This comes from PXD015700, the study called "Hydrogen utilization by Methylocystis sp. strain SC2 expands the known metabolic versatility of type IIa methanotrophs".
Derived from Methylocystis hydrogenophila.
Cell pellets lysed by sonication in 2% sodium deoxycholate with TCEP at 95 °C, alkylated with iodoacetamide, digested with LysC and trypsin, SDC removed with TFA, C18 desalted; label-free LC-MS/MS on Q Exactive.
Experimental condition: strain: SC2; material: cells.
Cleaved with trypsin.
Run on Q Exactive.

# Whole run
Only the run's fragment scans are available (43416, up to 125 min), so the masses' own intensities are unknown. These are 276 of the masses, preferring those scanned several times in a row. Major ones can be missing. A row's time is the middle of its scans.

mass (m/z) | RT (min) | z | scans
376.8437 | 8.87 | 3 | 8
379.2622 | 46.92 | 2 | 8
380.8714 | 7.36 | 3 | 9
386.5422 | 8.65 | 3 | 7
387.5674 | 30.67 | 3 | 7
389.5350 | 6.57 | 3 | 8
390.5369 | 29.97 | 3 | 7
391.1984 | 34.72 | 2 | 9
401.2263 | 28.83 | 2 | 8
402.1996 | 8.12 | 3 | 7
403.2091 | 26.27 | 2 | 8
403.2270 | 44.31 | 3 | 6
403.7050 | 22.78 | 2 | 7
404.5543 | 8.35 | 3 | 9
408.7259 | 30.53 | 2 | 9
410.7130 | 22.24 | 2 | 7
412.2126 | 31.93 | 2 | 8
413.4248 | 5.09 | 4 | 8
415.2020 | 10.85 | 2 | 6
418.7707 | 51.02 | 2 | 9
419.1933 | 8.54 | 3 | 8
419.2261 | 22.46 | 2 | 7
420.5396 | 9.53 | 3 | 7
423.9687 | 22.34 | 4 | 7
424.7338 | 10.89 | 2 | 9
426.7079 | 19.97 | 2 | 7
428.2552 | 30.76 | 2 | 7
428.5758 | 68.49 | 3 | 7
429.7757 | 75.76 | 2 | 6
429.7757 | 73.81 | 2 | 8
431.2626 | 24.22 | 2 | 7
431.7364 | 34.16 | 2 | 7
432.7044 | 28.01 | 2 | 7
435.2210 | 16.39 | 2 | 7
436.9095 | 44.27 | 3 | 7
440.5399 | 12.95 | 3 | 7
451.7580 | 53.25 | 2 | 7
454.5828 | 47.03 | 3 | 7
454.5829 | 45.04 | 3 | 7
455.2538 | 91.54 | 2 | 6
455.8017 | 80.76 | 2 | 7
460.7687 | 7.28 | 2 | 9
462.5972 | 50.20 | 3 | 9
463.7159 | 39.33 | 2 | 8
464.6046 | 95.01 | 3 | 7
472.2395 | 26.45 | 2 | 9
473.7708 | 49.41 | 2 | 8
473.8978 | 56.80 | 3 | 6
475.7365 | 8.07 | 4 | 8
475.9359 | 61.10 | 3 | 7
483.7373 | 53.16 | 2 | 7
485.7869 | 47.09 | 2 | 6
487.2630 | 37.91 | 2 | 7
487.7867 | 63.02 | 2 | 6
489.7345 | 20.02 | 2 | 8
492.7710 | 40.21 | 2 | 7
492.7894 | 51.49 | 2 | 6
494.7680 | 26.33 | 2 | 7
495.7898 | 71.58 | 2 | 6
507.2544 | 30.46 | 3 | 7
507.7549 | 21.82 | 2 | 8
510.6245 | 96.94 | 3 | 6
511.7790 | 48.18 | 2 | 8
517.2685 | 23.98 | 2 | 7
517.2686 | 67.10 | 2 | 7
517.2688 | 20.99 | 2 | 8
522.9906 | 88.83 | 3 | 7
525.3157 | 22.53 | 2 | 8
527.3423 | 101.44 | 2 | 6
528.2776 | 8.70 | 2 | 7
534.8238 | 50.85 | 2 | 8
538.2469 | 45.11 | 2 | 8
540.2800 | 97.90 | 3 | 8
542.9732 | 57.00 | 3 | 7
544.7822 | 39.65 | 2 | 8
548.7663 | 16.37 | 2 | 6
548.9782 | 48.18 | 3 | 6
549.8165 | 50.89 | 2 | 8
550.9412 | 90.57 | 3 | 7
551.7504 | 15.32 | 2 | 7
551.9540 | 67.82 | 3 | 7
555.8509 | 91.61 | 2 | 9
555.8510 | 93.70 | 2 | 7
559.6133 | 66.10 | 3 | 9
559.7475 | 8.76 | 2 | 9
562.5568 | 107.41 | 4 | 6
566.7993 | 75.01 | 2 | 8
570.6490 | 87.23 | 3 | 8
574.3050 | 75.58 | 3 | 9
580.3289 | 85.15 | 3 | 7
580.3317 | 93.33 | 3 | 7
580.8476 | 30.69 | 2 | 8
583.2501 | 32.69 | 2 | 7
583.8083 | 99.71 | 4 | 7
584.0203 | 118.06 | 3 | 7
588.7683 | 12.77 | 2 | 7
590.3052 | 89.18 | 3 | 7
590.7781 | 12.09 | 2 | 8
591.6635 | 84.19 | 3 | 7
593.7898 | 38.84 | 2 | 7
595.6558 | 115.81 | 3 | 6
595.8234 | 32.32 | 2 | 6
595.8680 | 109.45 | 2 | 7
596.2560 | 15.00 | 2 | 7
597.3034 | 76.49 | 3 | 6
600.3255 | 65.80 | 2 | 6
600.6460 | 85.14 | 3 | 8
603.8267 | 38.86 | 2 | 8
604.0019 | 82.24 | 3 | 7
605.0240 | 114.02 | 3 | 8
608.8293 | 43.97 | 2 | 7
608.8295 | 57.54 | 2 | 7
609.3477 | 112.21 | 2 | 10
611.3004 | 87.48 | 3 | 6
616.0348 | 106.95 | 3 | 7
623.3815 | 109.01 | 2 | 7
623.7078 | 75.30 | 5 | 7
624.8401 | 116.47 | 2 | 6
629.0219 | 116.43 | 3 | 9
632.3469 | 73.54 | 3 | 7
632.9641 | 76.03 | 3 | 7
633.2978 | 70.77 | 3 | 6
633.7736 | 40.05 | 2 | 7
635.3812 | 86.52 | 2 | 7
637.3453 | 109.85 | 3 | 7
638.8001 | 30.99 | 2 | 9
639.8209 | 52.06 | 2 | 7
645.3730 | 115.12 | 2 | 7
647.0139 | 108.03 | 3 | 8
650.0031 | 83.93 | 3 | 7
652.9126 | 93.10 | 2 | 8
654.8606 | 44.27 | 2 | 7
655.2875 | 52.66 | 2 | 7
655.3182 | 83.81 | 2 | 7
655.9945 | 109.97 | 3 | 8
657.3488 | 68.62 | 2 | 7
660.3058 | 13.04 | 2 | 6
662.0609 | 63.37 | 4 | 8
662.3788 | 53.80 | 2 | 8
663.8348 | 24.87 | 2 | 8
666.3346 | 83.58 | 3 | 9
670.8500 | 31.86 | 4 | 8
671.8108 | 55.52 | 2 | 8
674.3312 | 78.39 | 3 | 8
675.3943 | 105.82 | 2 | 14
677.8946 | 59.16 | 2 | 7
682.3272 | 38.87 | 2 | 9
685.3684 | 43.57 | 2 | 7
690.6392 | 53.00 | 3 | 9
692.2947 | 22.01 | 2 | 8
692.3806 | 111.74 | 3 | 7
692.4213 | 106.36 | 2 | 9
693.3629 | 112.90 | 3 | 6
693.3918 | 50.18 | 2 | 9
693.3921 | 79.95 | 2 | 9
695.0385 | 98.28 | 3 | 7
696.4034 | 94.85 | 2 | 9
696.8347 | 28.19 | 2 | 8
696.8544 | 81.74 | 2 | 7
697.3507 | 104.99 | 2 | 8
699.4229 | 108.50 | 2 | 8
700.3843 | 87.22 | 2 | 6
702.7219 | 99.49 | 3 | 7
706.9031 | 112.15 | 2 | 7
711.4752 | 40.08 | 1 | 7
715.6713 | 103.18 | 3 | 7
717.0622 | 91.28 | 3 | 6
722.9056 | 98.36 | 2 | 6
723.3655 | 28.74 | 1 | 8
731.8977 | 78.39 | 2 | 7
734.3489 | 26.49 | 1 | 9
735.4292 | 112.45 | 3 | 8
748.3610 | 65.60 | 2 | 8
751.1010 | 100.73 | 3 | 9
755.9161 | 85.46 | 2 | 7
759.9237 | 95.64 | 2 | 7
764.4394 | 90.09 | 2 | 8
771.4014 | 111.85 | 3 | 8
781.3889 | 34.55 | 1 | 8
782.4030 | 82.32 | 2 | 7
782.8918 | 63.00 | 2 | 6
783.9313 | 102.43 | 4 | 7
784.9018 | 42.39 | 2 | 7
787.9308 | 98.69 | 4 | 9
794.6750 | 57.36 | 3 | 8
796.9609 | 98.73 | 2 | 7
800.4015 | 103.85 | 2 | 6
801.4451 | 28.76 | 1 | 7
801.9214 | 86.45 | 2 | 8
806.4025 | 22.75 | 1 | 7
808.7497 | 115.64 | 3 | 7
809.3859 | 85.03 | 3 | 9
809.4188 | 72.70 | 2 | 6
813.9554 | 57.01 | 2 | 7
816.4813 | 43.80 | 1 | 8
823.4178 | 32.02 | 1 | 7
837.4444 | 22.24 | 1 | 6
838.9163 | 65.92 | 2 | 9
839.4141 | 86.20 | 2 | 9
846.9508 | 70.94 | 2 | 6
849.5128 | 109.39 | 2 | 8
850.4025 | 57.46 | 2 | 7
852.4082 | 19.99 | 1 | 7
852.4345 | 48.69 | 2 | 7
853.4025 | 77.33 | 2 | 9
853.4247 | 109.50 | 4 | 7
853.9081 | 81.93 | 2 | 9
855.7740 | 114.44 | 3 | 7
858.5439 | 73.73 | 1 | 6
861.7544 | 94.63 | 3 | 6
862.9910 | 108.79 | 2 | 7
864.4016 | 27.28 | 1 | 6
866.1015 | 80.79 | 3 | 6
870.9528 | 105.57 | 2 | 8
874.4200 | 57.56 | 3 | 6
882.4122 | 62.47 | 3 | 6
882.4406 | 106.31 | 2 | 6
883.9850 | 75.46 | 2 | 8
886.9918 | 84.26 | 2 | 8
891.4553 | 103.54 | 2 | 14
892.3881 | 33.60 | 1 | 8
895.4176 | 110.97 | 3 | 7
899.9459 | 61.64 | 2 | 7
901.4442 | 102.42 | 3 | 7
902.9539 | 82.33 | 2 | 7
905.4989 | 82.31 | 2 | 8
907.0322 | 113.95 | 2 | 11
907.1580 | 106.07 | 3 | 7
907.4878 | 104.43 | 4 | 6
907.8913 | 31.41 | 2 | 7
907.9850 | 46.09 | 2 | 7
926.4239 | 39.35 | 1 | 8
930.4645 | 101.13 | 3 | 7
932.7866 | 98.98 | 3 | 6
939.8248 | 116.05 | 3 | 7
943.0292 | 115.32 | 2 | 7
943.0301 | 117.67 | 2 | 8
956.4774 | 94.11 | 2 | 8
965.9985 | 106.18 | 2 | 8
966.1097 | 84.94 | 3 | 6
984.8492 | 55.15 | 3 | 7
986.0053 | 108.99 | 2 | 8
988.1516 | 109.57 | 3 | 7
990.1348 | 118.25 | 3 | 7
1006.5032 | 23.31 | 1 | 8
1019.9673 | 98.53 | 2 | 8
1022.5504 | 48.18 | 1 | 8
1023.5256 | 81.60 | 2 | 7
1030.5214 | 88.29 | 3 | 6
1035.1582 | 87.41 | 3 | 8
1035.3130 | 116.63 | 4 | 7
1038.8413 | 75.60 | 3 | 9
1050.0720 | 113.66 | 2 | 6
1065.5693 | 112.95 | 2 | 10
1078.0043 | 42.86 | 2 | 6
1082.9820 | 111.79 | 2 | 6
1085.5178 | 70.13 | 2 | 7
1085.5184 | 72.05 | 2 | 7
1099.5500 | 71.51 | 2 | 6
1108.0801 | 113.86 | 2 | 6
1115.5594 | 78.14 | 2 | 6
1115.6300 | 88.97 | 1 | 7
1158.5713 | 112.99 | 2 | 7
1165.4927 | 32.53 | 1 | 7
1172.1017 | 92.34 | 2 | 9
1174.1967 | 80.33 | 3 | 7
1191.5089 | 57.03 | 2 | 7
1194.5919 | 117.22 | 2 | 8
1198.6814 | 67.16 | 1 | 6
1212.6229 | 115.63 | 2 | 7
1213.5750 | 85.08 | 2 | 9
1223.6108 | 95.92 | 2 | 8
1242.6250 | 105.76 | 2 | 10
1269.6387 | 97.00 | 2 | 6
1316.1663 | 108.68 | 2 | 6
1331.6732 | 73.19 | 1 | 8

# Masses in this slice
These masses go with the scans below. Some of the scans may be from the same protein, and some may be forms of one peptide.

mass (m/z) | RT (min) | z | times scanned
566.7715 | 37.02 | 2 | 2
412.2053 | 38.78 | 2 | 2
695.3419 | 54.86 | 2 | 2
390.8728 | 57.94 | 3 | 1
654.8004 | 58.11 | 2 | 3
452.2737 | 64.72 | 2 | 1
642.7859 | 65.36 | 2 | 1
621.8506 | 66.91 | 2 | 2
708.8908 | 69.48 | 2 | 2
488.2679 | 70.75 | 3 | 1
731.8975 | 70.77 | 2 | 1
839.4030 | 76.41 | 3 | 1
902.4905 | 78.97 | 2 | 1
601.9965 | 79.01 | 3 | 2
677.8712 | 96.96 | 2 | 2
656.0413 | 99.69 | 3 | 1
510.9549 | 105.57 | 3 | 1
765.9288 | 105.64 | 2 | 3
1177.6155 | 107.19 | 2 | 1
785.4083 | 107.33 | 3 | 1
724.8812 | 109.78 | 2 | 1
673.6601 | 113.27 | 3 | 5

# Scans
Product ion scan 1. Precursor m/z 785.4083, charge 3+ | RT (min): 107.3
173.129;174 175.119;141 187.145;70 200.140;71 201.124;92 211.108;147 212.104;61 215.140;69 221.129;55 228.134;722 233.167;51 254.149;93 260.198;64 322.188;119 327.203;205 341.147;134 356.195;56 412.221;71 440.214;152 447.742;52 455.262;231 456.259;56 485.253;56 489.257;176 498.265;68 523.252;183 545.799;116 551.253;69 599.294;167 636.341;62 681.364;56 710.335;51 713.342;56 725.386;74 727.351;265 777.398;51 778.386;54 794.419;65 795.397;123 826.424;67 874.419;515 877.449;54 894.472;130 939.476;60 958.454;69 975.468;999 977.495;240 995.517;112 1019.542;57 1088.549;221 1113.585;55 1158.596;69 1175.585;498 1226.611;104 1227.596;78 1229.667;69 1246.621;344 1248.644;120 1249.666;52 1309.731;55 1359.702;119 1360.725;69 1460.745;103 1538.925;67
Ion assignments: 175.12 [y1 +R]; 322.19 [y2 +F]; 485.25 [y3 +Y]; 599.29 [y4 +N]; 727.35 [y5 +Q]; 874.42 [y6 +F]; 975.47 [y7 +T]; 1088.55 [y8 +I]; 1175.59 [y9 +S]; 1246.62 [y10 +A]; 1359.70 [y11 +L]; 1460.75 [y12 +T]; 228.13 [b2 +VQ]; 327.20 [b3 +V]; 455.26 [b4 +Q]; 795.40 [b7 +PEN]; 894.47 [b8 +V]; 995.52 [b9 +T]; 211.11 [b2-17]; 877.45 [b8-17]; 200.14 [a2]; 173.13 [VT-28 internal]; 187.15 [TL-28 internal]; 201.12 [VT internal]; 215.14 [TL internal]; 341.15 [PEN internal]; 356.20 [QVQ internal]; 440.21 [PENV internal]
First choice: VQVQPENVTLASITFQNYFR (very strong, 99%)

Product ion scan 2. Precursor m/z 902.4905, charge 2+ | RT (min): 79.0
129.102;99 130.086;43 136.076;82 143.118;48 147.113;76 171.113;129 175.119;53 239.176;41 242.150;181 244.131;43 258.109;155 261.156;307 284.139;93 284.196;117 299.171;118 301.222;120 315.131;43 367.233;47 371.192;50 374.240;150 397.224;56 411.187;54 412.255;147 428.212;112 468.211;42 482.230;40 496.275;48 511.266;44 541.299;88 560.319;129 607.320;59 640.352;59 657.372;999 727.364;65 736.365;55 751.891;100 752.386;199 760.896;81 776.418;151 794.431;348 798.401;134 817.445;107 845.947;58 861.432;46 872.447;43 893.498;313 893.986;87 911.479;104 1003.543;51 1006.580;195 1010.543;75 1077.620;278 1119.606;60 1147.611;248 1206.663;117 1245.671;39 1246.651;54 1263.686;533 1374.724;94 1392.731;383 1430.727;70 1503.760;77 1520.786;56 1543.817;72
Ion assignments: 147.11 [y1 +K]; 261.16 [y2 +N]; 374.24 [y3 +I]; 560.32 [y4 +W]; 657.37 [y5 +P]; 794.43 [y6 +H]; 893.50 [y7 +V]; 1006.58 [y8 +I]; 1077.62 [y9 +A]; 1206.66 [y10 +E]; 1263.69 [y11 +G]; 1392.73 [y12 +E]; 1520.79 [y13 +Q]; 760.90 [y13(2+)]; 817.45 [y14(2+) +L]; 845.95 [y15(2+) +G]; 171.11 [b2 +LG]; 284.20 [b3 +L]; 412.26 [b4 +Q]; 541.30 [b5 +E]; 727.36 [b7 +GE]; 798.40 [b8 +A]; 911.48 [b9 +I]; 1010.54 [b10 +V]; 1147.61 [b11 +H]; 1543.82 [b14 +PWI]; 129.10 [y1-18]; 130.09 [y1-17]; 244.13 [y2-17]; 640.35 [y5-17]; 1245.67 [y11-18]; 1246.65 [y11-17]; 1374.72 [y12-18]; 1503.76 [y13-17]; 751.89 [y13-18(2+)]; 752.39 [y13-17(2+)]; 143.12 [a2]; 893.99 [precursor-17(2+)]; 242.15 [LQ internal]; 258.11 [QE internal]; 284.14 [PW internal]; 299.17 [GLQ internal]; 315.13 [QEG internal]; 371.19 [LQE internal]; 397.22 [PWI internal]; 428.21 [GLQE internal]; 511.27 [PWIN internal]
First choice: LGLQEGEAIVHPWINK (very strong, 99%)

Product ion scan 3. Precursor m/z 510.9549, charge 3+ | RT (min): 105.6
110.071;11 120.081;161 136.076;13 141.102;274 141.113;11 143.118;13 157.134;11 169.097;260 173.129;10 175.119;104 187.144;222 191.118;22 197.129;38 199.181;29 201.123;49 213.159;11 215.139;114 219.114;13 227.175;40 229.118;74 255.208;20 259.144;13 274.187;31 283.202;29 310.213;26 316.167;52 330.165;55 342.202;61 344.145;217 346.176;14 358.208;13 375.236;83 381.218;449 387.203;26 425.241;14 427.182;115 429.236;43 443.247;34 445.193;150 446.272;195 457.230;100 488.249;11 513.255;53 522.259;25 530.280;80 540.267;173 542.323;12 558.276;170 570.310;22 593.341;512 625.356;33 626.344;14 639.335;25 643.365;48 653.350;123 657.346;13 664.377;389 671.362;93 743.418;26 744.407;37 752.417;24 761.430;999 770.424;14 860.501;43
Ion assignments: -
First choice: no reliable match

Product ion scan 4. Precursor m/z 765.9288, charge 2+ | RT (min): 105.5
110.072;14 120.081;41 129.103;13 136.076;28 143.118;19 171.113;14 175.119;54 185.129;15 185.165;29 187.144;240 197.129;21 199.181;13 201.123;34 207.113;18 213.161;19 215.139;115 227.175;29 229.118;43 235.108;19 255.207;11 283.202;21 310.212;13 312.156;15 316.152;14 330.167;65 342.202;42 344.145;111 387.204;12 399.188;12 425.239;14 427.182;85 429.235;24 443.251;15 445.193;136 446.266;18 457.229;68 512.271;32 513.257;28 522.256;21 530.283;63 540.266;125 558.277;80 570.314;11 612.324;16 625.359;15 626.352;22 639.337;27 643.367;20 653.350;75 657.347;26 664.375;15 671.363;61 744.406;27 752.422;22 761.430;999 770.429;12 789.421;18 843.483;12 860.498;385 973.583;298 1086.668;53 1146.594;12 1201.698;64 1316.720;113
Ion assignments: -
First choice: unidentified

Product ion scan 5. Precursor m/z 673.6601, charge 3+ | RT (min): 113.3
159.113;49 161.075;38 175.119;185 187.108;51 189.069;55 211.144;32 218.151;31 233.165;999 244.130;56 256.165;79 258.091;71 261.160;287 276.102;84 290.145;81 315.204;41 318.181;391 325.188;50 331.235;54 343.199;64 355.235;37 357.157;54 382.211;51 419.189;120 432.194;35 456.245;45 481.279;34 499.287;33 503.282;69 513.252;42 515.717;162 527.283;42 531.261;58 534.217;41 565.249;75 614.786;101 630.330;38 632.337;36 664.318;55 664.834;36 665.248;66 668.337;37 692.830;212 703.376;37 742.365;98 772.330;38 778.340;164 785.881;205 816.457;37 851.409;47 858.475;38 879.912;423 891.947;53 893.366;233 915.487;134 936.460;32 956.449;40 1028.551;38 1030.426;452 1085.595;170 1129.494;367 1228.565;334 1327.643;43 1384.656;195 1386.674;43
Ion assignments: 175.12 [y1 +R]; 290.15 [y2 +D]; 419.19 [y3 +E]; 534.22 [y4 +D]; 778.34 [y6 +LM]; 893.37 [y7 +D]; 1030.43 [y8 +H]; 515.72 [y8(2+)]; 1129.49 [y9 +V]; 565.25 [y9(2+)]; 1228.57 [y10 +V]; 614.79 [y10(2+)]; 1327.64 [y11 +V]; 664.32 [y11(2+)]; 1384.66 [y12 +G]; 692.83 [y12(2+)]; 742.37 [y13(2+) +V]; 785.88 [y14(2+) +S]; 851.41 [y15(2+) +M]; 879.91 [y16(2+) +G]; 936.46 [y17(2+) +L]; 261.16 [b2 +FL]; 318.18 [b3 +G]; 233.17 [a2]; 159.11 [SV-28 internal]; 161.08 [GM-28 internal]; 187.11 [SV internal]; 189.07 [GM internal]; 244.13 [SVG internal]; 256.17 [VGV internal]; 258.09 [GMS-18 internal]; 276.10 [GMS internal]; 343.20 [SVGV internal]; 355.24 [VGVV internal]
First choice: FLGMSVGVVVHDLMDEDR (very strong, 99%)

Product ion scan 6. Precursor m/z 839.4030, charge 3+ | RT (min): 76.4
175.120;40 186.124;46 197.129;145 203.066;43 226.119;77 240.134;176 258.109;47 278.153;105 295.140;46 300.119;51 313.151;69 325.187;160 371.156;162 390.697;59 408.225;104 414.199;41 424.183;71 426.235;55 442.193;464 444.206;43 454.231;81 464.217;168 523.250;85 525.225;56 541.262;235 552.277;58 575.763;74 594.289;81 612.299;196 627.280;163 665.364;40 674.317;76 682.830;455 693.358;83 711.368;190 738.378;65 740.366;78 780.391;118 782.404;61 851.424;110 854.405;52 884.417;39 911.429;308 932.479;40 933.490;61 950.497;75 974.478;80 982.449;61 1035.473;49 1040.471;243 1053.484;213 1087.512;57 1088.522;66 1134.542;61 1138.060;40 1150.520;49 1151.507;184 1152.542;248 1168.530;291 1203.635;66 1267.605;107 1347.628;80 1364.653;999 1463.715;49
Ion assignments: -
First choice: unidentified

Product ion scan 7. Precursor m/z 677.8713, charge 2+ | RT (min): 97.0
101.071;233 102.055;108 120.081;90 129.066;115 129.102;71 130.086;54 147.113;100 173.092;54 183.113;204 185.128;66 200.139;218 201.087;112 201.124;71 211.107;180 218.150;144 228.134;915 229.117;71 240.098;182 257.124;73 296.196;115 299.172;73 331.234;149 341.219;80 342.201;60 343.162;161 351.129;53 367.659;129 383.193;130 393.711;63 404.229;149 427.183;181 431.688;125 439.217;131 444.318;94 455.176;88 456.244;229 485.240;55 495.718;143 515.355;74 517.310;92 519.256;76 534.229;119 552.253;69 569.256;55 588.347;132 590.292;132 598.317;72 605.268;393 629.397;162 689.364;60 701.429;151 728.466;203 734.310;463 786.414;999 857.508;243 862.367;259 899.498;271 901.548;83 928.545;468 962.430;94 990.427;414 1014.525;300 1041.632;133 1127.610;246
Ion assignments: 147.11 [y1 +K]; 218.15 [y2 +A]; 404.23 [y3 +W]; 519.26 [y4 +D]; 590.29 [y5 +A]; 689.36 [y6 +V]; 786.41 [y7 +P]; 393.71 [y7(2+)]; 899.50 [y8 +L]; 1014.53 [y9 +D]; 1127.61 [y10 +L]; 228.13 [b2 +LN]; 341.22 [b3 +L]; 456.24 [b4 +D]; 129.10 [y1-18]; 130.09 [y1-17]; 201.12 [y2-17]; 211.11 [b2-17]; 439.22 [b4-17]; 200.14 [a2]; 229.12 [LD internal]; 342.20 [LDL internal]; 343.16 [NLD internal]; 383.19 [PVAD internal]
First choice: LNLDLPVADWAK (very strong, 99%)

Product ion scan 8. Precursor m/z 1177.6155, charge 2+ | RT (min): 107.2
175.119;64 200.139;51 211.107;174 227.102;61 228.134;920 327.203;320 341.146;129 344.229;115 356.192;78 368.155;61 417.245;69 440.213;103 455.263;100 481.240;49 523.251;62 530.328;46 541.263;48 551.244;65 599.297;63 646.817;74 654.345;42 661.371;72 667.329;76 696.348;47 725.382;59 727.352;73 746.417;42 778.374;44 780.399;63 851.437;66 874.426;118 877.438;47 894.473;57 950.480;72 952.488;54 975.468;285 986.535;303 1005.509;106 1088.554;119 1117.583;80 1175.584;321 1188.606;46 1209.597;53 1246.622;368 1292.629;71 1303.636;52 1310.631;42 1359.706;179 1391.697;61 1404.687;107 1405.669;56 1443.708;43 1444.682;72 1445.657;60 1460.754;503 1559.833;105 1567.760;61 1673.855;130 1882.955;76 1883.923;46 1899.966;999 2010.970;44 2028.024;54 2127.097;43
Same neutral mass as scan 1, at another charge and at about the same time. Shared peaks include that scan's y5, y6, y7, y8, y9, y10, y11 and y12.
Ion assignments: 175.12 [y1 +R]; 599.30 [y4 +NYF]; 727.35 [y5 +Q]; 874.43 [y6 +F]; 975.47 [y7 +T]; 1088.55 [y8 +I]; 1175.58 [y9 +S]; 1246.62 [y10 +A]; 1359.71 [y11 +L]; 1460.75 [y12 +T]; 1559.83 [y13 +V]; 1673.86 [y14 +N]; 1899.97 [y16 +PE]; 950.48 [y16(2+)]; 2028.02 [y17 +Q]; 2127.10 [y18 +V]; 228.13 [b2 +VQ]; 327.20 [b3 +V]; 455.26 [b4 +Q]; 894.47 [b8]; 1882.96 [y16-17]; 2010.97 [y17-17]; 1005.51 [y17-18(2+)]; 211.11 [b2-17]; 778.37 [b7-17]; 877.44 [b8-17]; 200.14 [a2]; 227.10 [PE internal]; 341.15 [PEN internal]; 356.19 [QVQ internal]; 440.21 [PENV internal]; 541.26 [PENVT internal]; 654.35 [PENVTL internal]
First choice: VQVQPENVTLASITFQNYFR (strong, 90%)
Probably co-isolated: TEHIWLATGEATVLAADGQYTDAMPEVMIGNVK (3+, m/z 1177.91): 368.16 [b3]; 417.25 [y4]; 481.24 [b4]; 530.33 [y5]; 661.37 [y6]; 780.40 [b6]; 851.44 [b7]; 952.49 [b8]; 986.54 [y9]; 1188.61 [y11]; 1209.60 [b11]; 1303.64 [y12]; 1310.63 [b12]; 1404.69 [y13]; 1567.76 [y14]

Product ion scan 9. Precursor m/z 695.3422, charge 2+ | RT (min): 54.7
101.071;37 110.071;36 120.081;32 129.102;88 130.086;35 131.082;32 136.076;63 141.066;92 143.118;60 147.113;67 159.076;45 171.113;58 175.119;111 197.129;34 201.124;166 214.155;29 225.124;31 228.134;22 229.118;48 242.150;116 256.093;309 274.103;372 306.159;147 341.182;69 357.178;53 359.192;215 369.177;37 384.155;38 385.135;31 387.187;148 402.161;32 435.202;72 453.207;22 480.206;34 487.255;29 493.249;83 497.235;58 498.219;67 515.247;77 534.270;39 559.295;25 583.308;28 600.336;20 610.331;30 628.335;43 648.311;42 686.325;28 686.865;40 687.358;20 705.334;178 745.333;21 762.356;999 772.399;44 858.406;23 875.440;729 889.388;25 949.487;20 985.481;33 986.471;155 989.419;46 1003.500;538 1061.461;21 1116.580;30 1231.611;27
Ion assignments: 175.12 [y1 +R]; 306.16 [y2 +M]; 435.20 [y3 +E]; 534.27 [y4 +V]; 648.31 [y5 +N]; 705.33 [y6 +G]; 762.36 [y7 +G]; 875.44 [y8 +L]; 1003.50 [y9 +Q]; 1116.58 [y10 +I]; 1231.61 [y11 +D]; 159.08 [b2 +GT]; 274.10 [b3 +D]; 387.19 [b4 +I]; 515.25 [b5 +Q]; 628.34 [b6 +L]; 745.33 [y7-17]; 858.41 [y8-17]; 985.48 [y9-18]; 986.47 [y9-17]; 493.25 [y9-18(2+)]; 141.07 [b2-18]; 256.09 [b3-18]; 369.18 [b4-18]; 497.24 [b5-18]; 498.22 [b5-17]; 131.08 [a2]; 359.19 [a4]; 487.26 [a5]; 600.34 [a6]; 143.12 [LG-28 internal]; 171.11 [LG internal]; 201.12 [DI-28 internal]; 214.16 [IQ-28 internal]; 228.13 [LGG internal]; 229.12 [DI internal]; 242.15 [IQ internal]; 357.18 [DIQ internal]; 101.07 [Imm-Q]
First choice: GTDIQLGGNVEMR (very strong, 99%)

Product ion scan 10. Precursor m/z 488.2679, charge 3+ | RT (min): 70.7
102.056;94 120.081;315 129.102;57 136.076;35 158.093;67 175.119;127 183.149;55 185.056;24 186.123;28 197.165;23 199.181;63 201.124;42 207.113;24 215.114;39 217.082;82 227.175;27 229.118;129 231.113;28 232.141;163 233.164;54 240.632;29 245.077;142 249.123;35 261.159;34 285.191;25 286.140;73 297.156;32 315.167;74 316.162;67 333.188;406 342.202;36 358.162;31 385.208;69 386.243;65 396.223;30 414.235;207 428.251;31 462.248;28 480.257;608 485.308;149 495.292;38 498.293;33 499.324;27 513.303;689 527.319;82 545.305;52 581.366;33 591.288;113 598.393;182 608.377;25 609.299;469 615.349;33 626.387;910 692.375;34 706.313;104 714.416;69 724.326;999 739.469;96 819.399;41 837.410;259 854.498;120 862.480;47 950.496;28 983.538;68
Ion assignments: 175.12 [y1 +R]; 232.14 [y2 +G]; 333.19 [y3 +T]; 480.26 [y4 +F]; 240.63 [y4(2+)]; 609.30 [y5 +E]; 724.33 [y6 +D]; 837.41 [y7 +I]; 950.50 [y8 +I]; 186.12 [b2 +KG]; 315.17 [b3 +E]; 414.24 [b4 +V]; 513.30 [b5 +V]; 626.39 [b6 +I]; 739.47 [b7 +I]; 854.50 [b8 +D]; 983.54 [b9 +E]; 158.09 [y1-17]; 215.11 [y2-17]; 316.16 [y3-17]; 462.25 [y4-18]; 591.29 [y5-18]; 706.31 [y6-18]; 819.40 [y7-18]; 297.16 [b3-18]; 396.22 [b4-18]; 495.29 [b5-18]; 608.38 [b6-18]; 485.31 [a5]; 598.39 [a6]; 199.18 [II-28 internal]; 201.12 [EV-28 internal]; 217.08 [DE-28 internal]; 227.18 [II internal]; 229.12 [EV internal]; 231.11 [FT-18 internal]; 245.08 [DE internal]; 249.12 [FT internal]; 286.14 [GEV internal]; 342.20 [IID internal]; 358.16 [IDE internal]; 385.21 [GEVV internal]; 102.06 [Imm-E]; 120.08 [Imm-F]
First choice: KGEVVIIDEFTGR (very strong, 99%)

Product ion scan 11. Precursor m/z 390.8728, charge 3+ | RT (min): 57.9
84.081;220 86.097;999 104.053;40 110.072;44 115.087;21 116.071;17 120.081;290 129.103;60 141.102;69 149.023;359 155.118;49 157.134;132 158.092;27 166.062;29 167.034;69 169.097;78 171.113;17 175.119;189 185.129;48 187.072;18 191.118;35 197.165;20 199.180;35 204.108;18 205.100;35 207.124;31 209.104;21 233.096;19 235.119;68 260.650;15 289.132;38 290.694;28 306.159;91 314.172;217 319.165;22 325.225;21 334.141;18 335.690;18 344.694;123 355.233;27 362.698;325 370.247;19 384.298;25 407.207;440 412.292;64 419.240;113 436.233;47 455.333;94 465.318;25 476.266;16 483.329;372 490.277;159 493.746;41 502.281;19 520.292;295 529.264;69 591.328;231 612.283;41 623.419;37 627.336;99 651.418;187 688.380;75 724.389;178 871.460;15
Ion assignments: 175.12 [y1 +R]; 419.24 [y3 +PF]; 490.28 [y4 +A]; 627.34 [y5 +H]; 314.17 [y5(2+)]; 724.39 [y6 +P]; 362.70 [y6(2+)]; 871.46 [y7 +F]; 436.23 [y7(2+)]; 493.75 [y8(2+) +D]; 529.26 [y9(2+) +A]; 185.13 [b2 +LA]; 158.09 [y1-17]; 157.13 [a2]; 141.10 [AP-28 internal]; 169.10 [AP internal]; 187.07 [AD internal]; 207.12 [PH-28 internal]; 209.10 [HA internal]; 235.12 [PH internal]; 334.14 [ADF internal]; 86.10 [Imm-L/I]; 110.07 [Imm-H]; 120.08 [Imm-F]
First choice: LADFPHAPFR (very strong, 99%)
Probably co-isolated: KLGLAPAITMR (3+, m/z 390.91): 306.16 [y2]; 407.21 [y3]; 412.29 [b4]; 483.33 [b5]; 520.29 [y4]; 591.33 [y5]; 651.42 [b7]; 688.38 [y6]

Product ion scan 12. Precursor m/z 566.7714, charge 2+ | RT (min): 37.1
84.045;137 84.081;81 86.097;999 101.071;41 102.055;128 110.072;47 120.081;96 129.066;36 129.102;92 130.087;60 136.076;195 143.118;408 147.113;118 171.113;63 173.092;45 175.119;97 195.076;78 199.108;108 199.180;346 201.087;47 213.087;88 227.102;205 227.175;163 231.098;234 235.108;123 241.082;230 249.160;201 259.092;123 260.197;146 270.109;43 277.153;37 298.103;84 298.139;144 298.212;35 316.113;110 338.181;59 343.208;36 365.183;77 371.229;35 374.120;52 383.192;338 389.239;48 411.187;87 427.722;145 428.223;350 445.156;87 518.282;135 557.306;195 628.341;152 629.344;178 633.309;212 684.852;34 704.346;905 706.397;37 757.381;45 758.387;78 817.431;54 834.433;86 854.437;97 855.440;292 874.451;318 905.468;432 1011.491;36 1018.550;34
Ion assignments: 147.11 [y1 +K]; 260.20 [y2 +I]; 389.24 [y3 +E]; 518.28 [y4 +E]; 633.31 [y5 +D]; 704.35 [y6 +A]; 817.43 [y7 +I]; 874.45 [y8 +G]; 259.09 [b2 +EE]; 316.11 [b3 +G]; 129.10 [y1-18]; 130.09 [y1-17]; 371.23 [y3-18]; 241.08 [b2-18]; 298.10 [b3-18]; 411.19 [b4-18]; 102.06 [a1]; 231.10 [a2]; 143.12 [GI-28 internal]; 171.11 [GI internal]; 374.12 [DEE internal]; 445.16 [ADEE internal]; 84.05 [Imm-E-18]; 84.08 [Imm-K-17]; 86.10 [Imm-L/I]
First choice: EEGIADEEIK (weak, 50%); or EEGIADEELK (weak, 50%)
Probably co-isolated: LYPEAPSPTR (2+, m/z 565.80): 175.12 [y1]; 277.15 [b2]; 557.31 [y5]; 628.34 [y6]; 757.38 [y7]; 854.44 [y8]

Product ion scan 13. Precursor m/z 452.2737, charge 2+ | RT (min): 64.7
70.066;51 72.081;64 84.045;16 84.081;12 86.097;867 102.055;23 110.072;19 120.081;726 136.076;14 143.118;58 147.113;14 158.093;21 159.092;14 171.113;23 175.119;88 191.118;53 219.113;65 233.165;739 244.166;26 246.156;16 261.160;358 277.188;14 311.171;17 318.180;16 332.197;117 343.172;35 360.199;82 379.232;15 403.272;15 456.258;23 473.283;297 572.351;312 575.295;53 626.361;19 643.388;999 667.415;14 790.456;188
Ion assignments: 175.12 [y1 +R]; 246.16 [y2 +A]; 360.20 [y3 +N]; 473.28 [y4 +L]; 572.35 [y5 +V]; 643.39 [y6 +A]; 790.46 [y7 +F]; 261.16 [b2 +LF]; 332.20 [b3 +A]; 158.09 [y1-17]; 343.17 [y3-17]; 456.26 [y4-17]; 626.36 [y6-17]; 233.17 [a2]; 143.12 [AV-28 internal]; 171.11 [AV internal]; 191.12 [FA-28 internal]; 219.11 [FA internal]; 318.18 [FAV internal]; 72.08 [Imm-V]; 86.10 [Imm-L/I]; 120.08 [Imm-F]
First choice: LFAVLNAR (very strong, 99%)

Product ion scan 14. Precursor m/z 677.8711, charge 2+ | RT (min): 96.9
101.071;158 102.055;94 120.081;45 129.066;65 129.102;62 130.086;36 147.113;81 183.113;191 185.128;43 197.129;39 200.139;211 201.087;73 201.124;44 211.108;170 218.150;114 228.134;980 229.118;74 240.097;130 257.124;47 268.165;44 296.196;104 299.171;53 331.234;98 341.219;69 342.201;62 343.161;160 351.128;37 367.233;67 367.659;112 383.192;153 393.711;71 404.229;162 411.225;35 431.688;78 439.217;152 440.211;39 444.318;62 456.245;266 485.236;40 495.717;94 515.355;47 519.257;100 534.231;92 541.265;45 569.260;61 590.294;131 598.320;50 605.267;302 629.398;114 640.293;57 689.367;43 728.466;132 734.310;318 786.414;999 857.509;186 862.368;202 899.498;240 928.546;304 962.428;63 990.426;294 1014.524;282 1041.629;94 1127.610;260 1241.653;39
The same precursor as scan 7 and at about the same time. Recurring here: scan 7's y4, y5, y6, y7, y7(2+), y8, y9 and y10.
Ion assignments: 147.11 [y1 +K]; 218.15 [y2 +A]; 404.23 [y3 +W]; 519.26 [y4 +D]; 590.29 [y5 +A]; 689.37 [y6 +V]; 786.41 [y7 +P]; 393.71 [y7(2+)]; 899.50 [y8 +L]; 1014.52 [y9 +D]; 1127.61 [y10 +L]; 1241.65 [y11 +N]; 228.13 [b2 +LN]; 341.22 [b3 +L]; 456.25 [b4 +D]; 129.10 [y1-18]; 130.09 [y1-17]; 201.12 [y2-17]; 211.11 [b2-17]; 439.22 [b4-17]; 200.14 [a2]; 197.13 [PV internal]; 229.12 [LD internal]; 268.17 [PVA internal]; 342.20 [LDL internal]; 343.16 [NLD internal]; 383.19 [PVAD internal]
First choice: LNLDLPVADWAK (very strong, 99%)

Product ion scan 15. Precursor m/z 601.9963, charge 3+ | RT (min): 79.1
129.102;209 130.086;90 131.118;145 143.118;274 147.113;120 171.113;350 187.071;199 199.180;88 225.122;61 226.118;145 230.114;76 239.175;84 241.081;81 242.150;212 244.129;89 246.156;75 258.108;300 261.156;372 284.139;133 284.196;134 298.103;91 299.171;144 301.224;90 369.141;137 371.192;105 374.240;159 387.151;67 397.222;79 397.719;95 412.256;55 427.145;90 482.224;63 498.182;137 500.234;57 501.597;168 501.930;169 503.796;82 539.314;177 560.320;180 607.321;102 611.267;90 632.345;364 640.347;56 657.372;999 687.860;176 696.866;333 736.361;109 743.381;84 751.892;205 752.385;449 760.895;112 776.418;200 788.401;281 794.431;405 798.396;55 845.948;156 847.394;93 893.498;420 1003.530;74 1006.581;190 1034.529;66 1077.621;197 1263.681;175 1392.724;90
Same neutral mass as scan 2, in a different charge state and at about the same time. The peaks in common include scan 2's y6, y7, y8, y9, y11, y12, y13(2+) and y15(2+).
Ion assignments: 147.11 [y1 +K]; 261.16 [y2 +N]; 374.24 [y3 +I]; 560.32 [y4 +W]; 657.37 [y5 +P]; 794.43 [y6 +H]; 397.72 [y6(2+)]; 893.50 [y7 +V]; 1006.58 [y8 +I]; 503.80 [y8(2+)]; 1077.62 [y9 +A]; 539.31 [y9(2+)]; 1263.68 [y11 +GE]; 632.35 [y11(2+)]; 1392.72 [y12 +E]; 696.87 [y12(2+)]; 760.90 [y13(2+) +Q]; 845.95 [y15(2+) +GL]; 171.11 [b2 +LG]; 284.20 [b3 +L]; 412.26 [b4 +Q]; 798.40 [b8]; 129.10 [y1-18]; 130.09 [y1-17]; 244.13 [y2-17]; 640.35 [y5-17]; 687.86 [y12-18(2+)]; 751.89 [y13-18(2+)]; 752.39 [y13-17(2+)]; 143.12 [a2]; 187.07 [EG internal]; 230.11 [QE-28 internal]; 242.15 [LQ internal]; 258.11 [QE internal]; 284.14 [PW internal]; 299.17 [GLQ internal]; 371.19 [LQE internal]; 387.15 [EGEA internal]; 397.22 [PWI internal]
First choice: LGLQEGEAIVHPWINK (very strong, 99%)

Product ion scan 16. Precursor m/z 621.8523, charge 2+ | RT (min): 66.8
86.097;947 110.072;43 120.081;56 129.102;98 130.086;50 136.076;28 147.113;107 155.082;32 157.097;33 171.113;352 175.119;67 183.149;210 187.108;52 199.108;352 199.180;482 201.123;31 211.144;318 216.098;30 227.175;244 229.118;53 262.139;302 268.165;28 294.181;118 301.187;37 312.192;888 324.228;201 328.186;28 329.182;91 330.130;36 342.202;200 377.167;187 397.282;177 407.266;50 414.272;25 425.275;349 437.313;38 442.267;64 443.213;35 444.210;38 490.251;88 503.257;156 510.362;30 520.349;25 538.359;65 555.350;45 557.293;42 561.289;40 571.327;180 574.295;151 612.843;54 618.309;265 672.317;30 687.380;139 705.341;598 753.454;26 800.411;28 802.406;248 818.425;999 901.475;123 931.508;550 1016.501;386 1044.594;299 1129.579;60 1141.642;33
Ion assignments: 147.11 [y1 +K]; 262.14 [y2 +D]; 377.17 [y3 +D]; 490.25 [y4 +I]; 561.29 [y5 +A]; 618.31 [y6 +G]; 705.34 [y7 +S]; 818.43 [y8 +I]; 931.51 [y9 +I]; 1044.59 [y10 +L]; 1141.64 [y11 +P]; 571.33 [y11(2+)]; 199.11 [b2 +TP]; 312.19 [b3 +L]; 425.28 [b4 +I]; 538.36 [b5 +I]; 753.45 [b8 +SGA]; 129.10 [y1-18]; 130.09 [y1-17]; 800.41 [y8-18]; 294.18 [b3-18]; 407.27 [b4-18]; 520.35 [b5-18]; 171.11 [a2]; 397.28 [a4]; 510.36 [a5]; 612.84 [precursor-18(2+)]; 183.15 [PL-28 internal]; 201.12 [IS internal]; 211.14 [PL internal]; 216.10 [SGA internal]; 229.12 [ID internal]; 324.23 [PLI internal]; 329.18 [ISGA internal]; 437.31 [PLII internal]; 86.10 [Imm-L/I]
First choice: TPLIISGAIDDK (very strong, 99%)
Probably co-isolated: ILDVDLAGAAER (2+, m/z 621.84): 175.12 [y1]; 227.18 [b2]; 342.20 [b3]; 503.26 [y5]; 574.30 [y6]; 687.38 [y7]; 802.41 [y8]; 901.48 [y9]; 1016.50 [y10]; 1129.58 [y11]

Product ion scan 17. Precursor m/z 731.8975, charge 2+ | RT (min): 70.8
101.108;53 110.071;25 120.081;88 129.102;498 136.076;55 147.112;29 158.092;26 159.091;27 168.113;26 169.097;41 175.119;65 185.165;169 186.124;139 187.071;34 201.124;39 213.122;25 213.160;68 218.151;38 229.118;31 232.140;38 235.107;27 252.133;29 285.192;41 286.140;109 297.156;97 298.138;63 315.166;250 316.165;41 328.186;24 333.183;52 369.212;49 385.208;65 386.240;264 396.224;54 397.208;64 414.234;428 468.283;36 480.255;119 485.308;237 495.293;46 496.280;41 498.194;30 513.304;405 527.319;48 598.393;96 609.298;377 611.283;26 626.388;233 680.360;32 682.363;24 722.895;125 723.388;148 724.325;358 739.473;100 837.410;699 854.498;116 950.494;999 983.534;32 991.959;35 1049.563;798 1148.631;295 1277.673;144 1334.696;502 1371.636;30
The same neutral mass as scan 10, at another charge and at about the same time. The peaks in common include that scan's b9, y1, y2, y4, y5, y6, y7 and y8.
Ion assignments: 175.12 [y1 +R]; 232.14 [y2 +G]; 480.26 [y4 +FT]; 609.30 [y5 +E]; 724.33 [y6 +D]; 837.41 [y7 +I]; 950.49 [y8 +I]; 1049.56 [y9 +V]; 1148.63 [y10 +V]; 1277.67 [y11 +E]; 1334.70 [y12 +G]; 186.12 [b2 +KG]; 315.17 [b3 +E]; 414.23 [b4 +V]; 513.30 [b5 +V]; 626.39 [b6 +I]; 739.47 [b7 +I]; 854.50 [b8 +D]; 983.53 [b9 +E]; 158.09 [y1-17]; 316.17 [y3-17]; 168.11 [b2-18]; 169.10 [b2-17]; 297.16 [b3-18]; 298.14 [b3-17]; 396.22 [b4-18]; 397.21 [b4-17]; 495.29 [b5-18]; 496.28 [b5-17]; 101.11 [a1]; 386.24 [a4]; 485.31 [a5]; 598.39 [a6]; 722.90 [precursor-18(2+)]; 723.39 [precursor-17(2+)]; 185.17 [VI-28 internal]; 187.07 [GE internal]; 201.12 [EV-28 internal]; 213.16 [VI internal]; 229.12 [EV internal]; 286.14 [GEV internal]; 328.19 [EVV internal]; 385.21 [GEVV internal]; 120.08 [Imm-F]
First choice: KGEVVIIDEFTGR (very strong, 99%)

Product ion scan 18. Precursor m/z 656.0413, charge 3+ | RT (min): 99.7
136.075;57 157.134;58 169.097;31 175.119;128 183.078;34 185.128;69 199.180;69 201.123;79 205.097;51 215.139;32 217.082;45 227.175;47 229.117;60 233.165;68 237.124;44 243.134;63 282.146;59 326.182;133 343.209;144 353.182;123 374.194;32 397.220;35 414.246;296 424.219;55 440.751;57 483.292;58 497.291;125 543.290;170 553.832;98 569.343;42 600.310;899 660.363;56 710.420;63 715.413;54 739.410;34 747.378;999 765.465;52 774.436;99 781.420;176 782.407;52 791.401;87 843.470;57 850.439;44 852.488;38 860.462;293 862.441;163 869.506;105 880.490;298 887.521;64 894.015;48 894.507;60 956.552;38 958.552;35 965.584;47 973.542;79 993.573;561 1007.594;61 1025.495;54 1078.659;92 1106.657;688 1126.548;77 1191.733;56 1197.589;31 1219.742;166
Ion assignments: 175.12 [y1 +R]; 343.21 [y3 +PA]; 414.25 [y4 +A]; 543.29 [y5 +E]; 600.31 [y6 +G]; 747.38 [y7 +F]; 374.19 [y7(2+)]; 860.46 [y8 +I]; 973.54 [y9 +L]; 869.51 [y16(2+)]; 229.12 [b2 +VE]; 569.34 [b5 +LAR]; 781.42 [b7 +PD]; 880.49 [b8 +V]; 440.75 [b8(2+)]; 993.57 [b9 +L]; 497.29 [b9(2+)]; 1106.66 [b10 +L]; 553.83 [b10(2+)]; 1219.74 [b11 +I]; 326.18 [y3-17]; 397.22 [y4-17]; 201.12 [a2]; 852.49 [a8]; 965.58 [a9]; 1078.66 [a10]; 157.13 [LA-28 internal]; 169.10 [AP internal]; 185.13 [LA internal]; 199.18 [LL-28 internal]; 205.10 [FG internal]; 215.14 [EL-28 internal]; 227.18 [LL internal]; 243.13 [EL internal]
First choice: VELARPDVLLIFGEAPAR (very strong, 99%)

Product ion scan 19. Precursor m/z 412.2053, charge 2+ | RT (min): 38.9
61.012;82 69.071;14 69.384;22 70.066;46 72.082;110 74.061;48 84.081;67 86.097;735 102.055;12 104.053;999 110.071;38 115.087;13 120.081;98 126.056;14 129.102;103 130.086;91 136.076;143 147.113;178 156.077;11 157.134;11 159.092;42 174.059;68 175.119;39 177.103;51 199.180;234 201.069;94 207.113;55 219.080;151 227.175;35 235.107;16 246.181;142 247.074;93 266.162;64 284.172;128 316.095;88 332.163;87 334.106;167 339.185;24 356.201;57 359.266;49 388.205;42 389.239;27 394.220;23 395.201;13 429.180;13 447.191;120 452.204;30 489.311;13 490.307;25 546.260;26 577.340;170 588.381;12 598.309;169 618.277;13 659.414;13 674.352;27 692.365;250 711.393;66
Ion assignments: 147.11 [y1 +K]; 246.18 [y2 +V]; 359.27 [y3 +L]; 490.31 [y4 +M]; 577.34 [y5 +S]; 692.37 [y6 +D]; 247.07 [b2 +MD]; 334.11 [b3 +S]; 129.10 [y1-18]; 130.09 [y1-17]; 674.35 [y6-18]; 316.10 [b3-18]; 219.08 [a2]; 332.16 [SML internal]; 447.19 [DSML internal]; 72.08 [Imm-V]; 84.08 [Imm-K-17]; 86.10 [Imm-L/I]; 104.05 [Imm-M]
First choice: MDSMLVK (very strong, 99%)

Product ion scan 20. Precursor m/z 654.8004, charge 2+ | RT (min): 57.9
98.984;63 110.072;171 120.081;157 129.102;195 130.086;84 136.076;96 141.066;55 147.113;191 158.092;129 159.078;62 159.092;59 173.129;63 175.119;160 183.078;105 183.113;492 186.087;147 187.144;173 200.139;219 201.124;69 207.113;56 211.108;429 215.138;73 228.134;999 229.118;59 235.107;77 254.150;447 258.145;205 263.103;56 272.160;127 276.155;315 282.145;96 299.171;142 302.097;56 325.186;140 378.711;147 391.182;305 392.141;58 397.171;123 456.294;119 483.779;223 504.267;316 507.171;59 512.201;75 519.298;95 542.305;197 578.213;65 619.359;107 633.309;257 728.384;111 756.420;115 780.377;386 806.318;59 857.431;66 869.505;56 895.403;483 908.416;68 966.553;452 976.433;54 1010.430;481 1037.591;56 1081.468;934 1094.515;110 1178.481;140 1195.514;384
Ion assignments: 147.11 [y1 +K]; 276.16 [y2 +E]; 391.18 [y3 +D]; 504.27 [y4 +L]; 633.31 [y5 +E]; 780.38 [y6 +F]; 895.40 [y7 +D]; 1010.43 [y8 +D]; 1081.47 [y9 +A]; 1195.51 [y10 +N]; 228.13 [b2 +LN]; 299.17 [b3 +A]; 129.10 [y1-18]; 130.09 [y1-17]; 258.15 [y2-18]; 1178.48 [y10-17]; 211.11 [b2-17]; 282.15 [b3-17]; 397.17 [b4-17]; 512.20 [b5-17]; 200.14 [a2]; 158.09 [NA-28 internal]; 186.09 [NA internal]; 201.12 [LD-28 internal]; 229.12 [LD internal]; 235.11 [DF-28 internal]; 263.10 [DF internal]; 302.10 [ADD internal]; 507.17 [DDFE internal]; 120.08 [Imm-F]
First choice: LNADDFELDEK (very strong, 99%)

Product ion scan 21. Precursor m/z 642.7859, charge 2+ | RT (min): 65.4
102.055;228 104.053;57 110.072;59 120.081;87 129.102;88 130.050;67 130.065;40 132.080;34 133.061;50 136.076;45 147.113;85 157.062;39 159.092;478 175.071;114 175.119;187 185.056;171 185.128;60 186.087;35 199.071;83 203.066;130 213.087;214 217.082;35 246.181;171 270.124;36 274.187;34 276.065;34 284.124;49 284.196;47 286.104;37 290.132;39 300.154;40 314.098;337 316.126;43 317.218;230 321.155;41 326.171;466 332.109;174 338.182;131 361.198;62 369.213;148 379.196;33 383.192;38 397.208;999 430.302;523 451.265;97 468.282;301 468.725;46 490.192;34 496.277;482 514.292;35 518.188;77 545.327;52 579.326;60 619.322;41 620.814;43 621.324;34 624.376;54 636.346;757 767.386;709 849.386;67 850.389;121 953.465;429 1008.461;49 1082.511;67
Ion assignments: 175.12 [y1 +R]; 338.18 [y2 +Y]; 451.27 [y3 +I]; 579.33 [y4 +Q]; 636.35 [y5 +G]; 767.39 [y6 +M]; 953.47 [y7 +W]; 1082.51 [y8 +E]; 203.07 [b2 +DS]; 332.11 [b3 +E]; 518.19 [b4 +W]; 321.16 [y2-17]; 619.32 [y5-17]; 468.73 [y7-17(2+)]; 185.06 [b2-18]; 314.10 [b3-18]; 175.07 [a2]; 490.19 [a4]; 186.09 [GQ internal]; 199.07 [SE-18 internal]; 217.08 [SE internal]; 102.06 [Imm-E]; 104.05 [Imm-M]; 136.08 [Imm-Y]; 159.09 [Imm-W]
First choice: DSEWMGQIYR (very strong, 99%)

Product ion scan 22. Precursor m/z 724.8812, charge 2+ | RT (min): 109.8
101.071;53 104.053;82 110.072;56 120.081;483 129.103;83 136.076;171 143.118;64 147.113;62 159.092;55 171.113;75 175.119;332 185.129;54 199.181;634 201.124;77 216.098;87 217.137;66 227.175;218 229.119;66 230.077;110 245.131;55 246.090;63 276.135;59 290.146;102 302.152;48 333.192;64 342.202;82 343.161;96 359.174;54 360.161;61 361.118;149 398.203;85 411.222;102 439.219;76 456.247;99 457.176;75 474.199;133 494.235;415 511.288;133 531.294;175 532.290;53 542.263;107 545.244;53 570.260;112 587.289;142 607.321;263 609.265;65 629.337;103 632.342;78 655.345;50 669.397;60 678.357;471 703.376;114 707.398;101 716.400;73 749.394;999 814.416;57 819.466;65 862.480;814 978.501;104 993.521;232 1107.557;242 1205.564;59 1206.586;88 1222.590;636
Ion assignments: 175.12 [y1 +R]; 290.15 [y2 +D]; 494.24 [y4 +GF]; 607.32 [y5 +I]; 678.36 [y6 +A]; 749.39 [y7 +A]; 862.48 [y8 +L]; 993.52 [y9 +M]; 1107.56 [y10 +N]; 1222.59 [y11 +D]; 227.18 [b2 +LL]; 342.20 [b3 +D]; 456.25 [b4 +N]; 587.29 [b5 +M]; 1205.56 [y11-17]; 439.22 [b4-17]; 570.26 [b5-17]; 199.18 [a2]; 143.12 [IG-28 internal]; 171.11 [IG internal]; 185.13 [LA internal]; 201.12 [LD-28 internal]; 217.14 [ML-28 internal]; 229.12 [LD internal]; 230.08 [DN internal]; 245.13 [ML internal]; 246.09 [NM internal]; 343.16 [LDN internal]; 359.17 [NML internal]; 361.12 [DNM internal]; 474.20 [LDNM internal]; 104.05 [Imm-M]; 120.08 [Imm-F]
First choice: LLDNMLAAIGFDR (very strong, 99%)

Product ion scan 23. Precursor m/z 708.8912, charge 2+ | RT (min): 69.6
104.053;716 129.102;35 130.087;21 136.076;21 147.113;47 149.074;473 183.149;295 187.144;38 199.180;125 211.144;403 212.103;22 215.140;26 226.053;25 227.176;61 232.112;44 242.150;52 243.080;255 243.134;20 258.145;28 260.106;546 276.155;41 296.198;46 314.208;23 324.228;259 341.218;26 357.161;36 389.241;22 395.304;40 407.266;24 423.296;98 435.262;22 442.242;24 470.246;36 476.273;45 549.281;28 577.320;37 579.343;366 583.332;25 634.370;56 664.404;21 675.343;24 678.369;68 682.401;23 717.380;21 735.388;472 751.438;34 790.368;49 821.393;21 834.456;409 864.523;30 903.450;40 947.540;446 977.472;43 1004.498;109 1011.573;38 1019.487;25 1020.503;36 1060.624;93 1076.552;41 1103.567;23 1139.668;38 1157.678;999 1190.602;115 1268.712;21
Ion assignments: 147.11 [y1 +K]; 276.16 [y2 +E]; 389.24 [y3 +I]; 476.27 [y4 +S]; 577.32 [y5 +T]; 678.37 [y6 +T]; 735.39 [y7 +G]; 834.46 [y8 +V]; 947.54 [y9 +L]; 1060.62 [y10 +L]; 1157.68 [y11 +P]; 579.34 [y11(2+)]; 260.11 [b2 +MQ]; 357.16 [b3 +P]; 470.25 [b4 +L]; 583.33 [b5 +L]; 682.40 [b6 +V]; 129.10 [y1-18]; 130.09 [y1-17]; 258.15 [y2-18]; 717.38 [y7-18]; 1139.67 [y11-18]; 1268.71 [y12-17]; 634.37 [y12-18(2+)]; 243.08 [b2-17]; 232.11 [a2]; 183.15 [PL-28 internal]; 199.18 [LL-28 internal]; 211.14 [PL internal]; 215.14 [IE-28 internal]; 227.18 [LL internal]; 243.13 [IE internal]; 324.23 [PLL internal]; 423.30 [PLLV internal]; 104.05 [Imm-M]
First choice: MQPLLVGTTSIEK (very strong, 99%)
Probably co-isolated: AGIVVGVTDDLTEK (2+, m/z 708.88): 242.15 [b3]; 341.22 [b4]; 821.39 [y7]; 1076.55 [y10]

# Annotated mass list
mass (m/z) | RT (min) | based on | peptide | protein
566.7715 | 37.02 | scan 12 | EEGIADEEIK (I or L uncertain) | secA
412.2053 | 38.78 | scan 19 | MDSMLVK | secA
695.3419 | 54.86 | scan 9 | GTDIQLGGNVEMR | secA
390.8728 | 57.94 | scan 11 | LADFPHAPFR | Uracil-DNA glycosylase (A0A3G8M6Z4)
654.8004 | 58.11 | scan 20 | LNADDFELDEK | secA
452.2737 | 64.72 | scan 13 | LFAVLNAR | secA
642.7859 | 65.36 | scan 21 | DSEWMGQIYR | secA
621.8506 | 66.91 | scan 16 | TPLIISGAIDDK | secA
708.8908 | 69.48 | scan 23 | MQPLLVGTTSIEK | secA
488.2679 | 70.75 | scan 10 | KGEVVIIDEFTGR | secA
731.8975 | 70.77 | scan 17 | KGEVVIIDEFTGR | secA
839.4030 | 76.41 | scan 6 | unlabelled | -
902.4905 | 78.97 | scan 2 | LGLQEGEAIVHPWINK | secA
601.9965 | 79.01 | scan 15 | LGLQEGEAIVHPWINK | secA
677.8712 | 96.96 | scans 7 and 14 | LNLDLPVADWAK | secA
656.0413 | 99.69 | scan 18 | VELARPDVLLIFGEAPAR | Uracil-DNA glycosylase (A0A3G8M6Z4)
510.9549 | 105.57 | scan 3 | unlabelled | -
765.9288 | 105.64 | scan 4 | unlabelled | -
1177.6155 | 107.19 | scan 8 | VQVQPENVTLASITFQNYFR | secA
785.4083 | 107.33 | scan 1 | VQVQPENVTLASITFQNYFR | secA
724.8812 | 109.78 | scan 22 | LLDNMLAAIGFDR | Uracil-DNA glycosylase (A0A3G8M6Z4)
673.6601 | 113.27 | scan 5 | FLGMSVGVVVHDLMDEDR | a variant or close relative of secA

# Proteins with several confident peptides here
- Scans 1, 2, 5, 7, 8, 9, 10, 12, 13, 14, 15, 16, 17, 19, 20, 21 and 23: 13 peptides of Protein translocase subunit SecA (secA, A0A3G8M881, Methylocystis rosea) or of its close relatives.
- Scans 11, 18 and 22: 3 peptides of Uracil-DNA glycosylase (EHO51_14110, A0A3G8M6Z4, Methylocystis rosea). These scans cover residues 103-112, 154-166 and 201-218 of its 280 residues.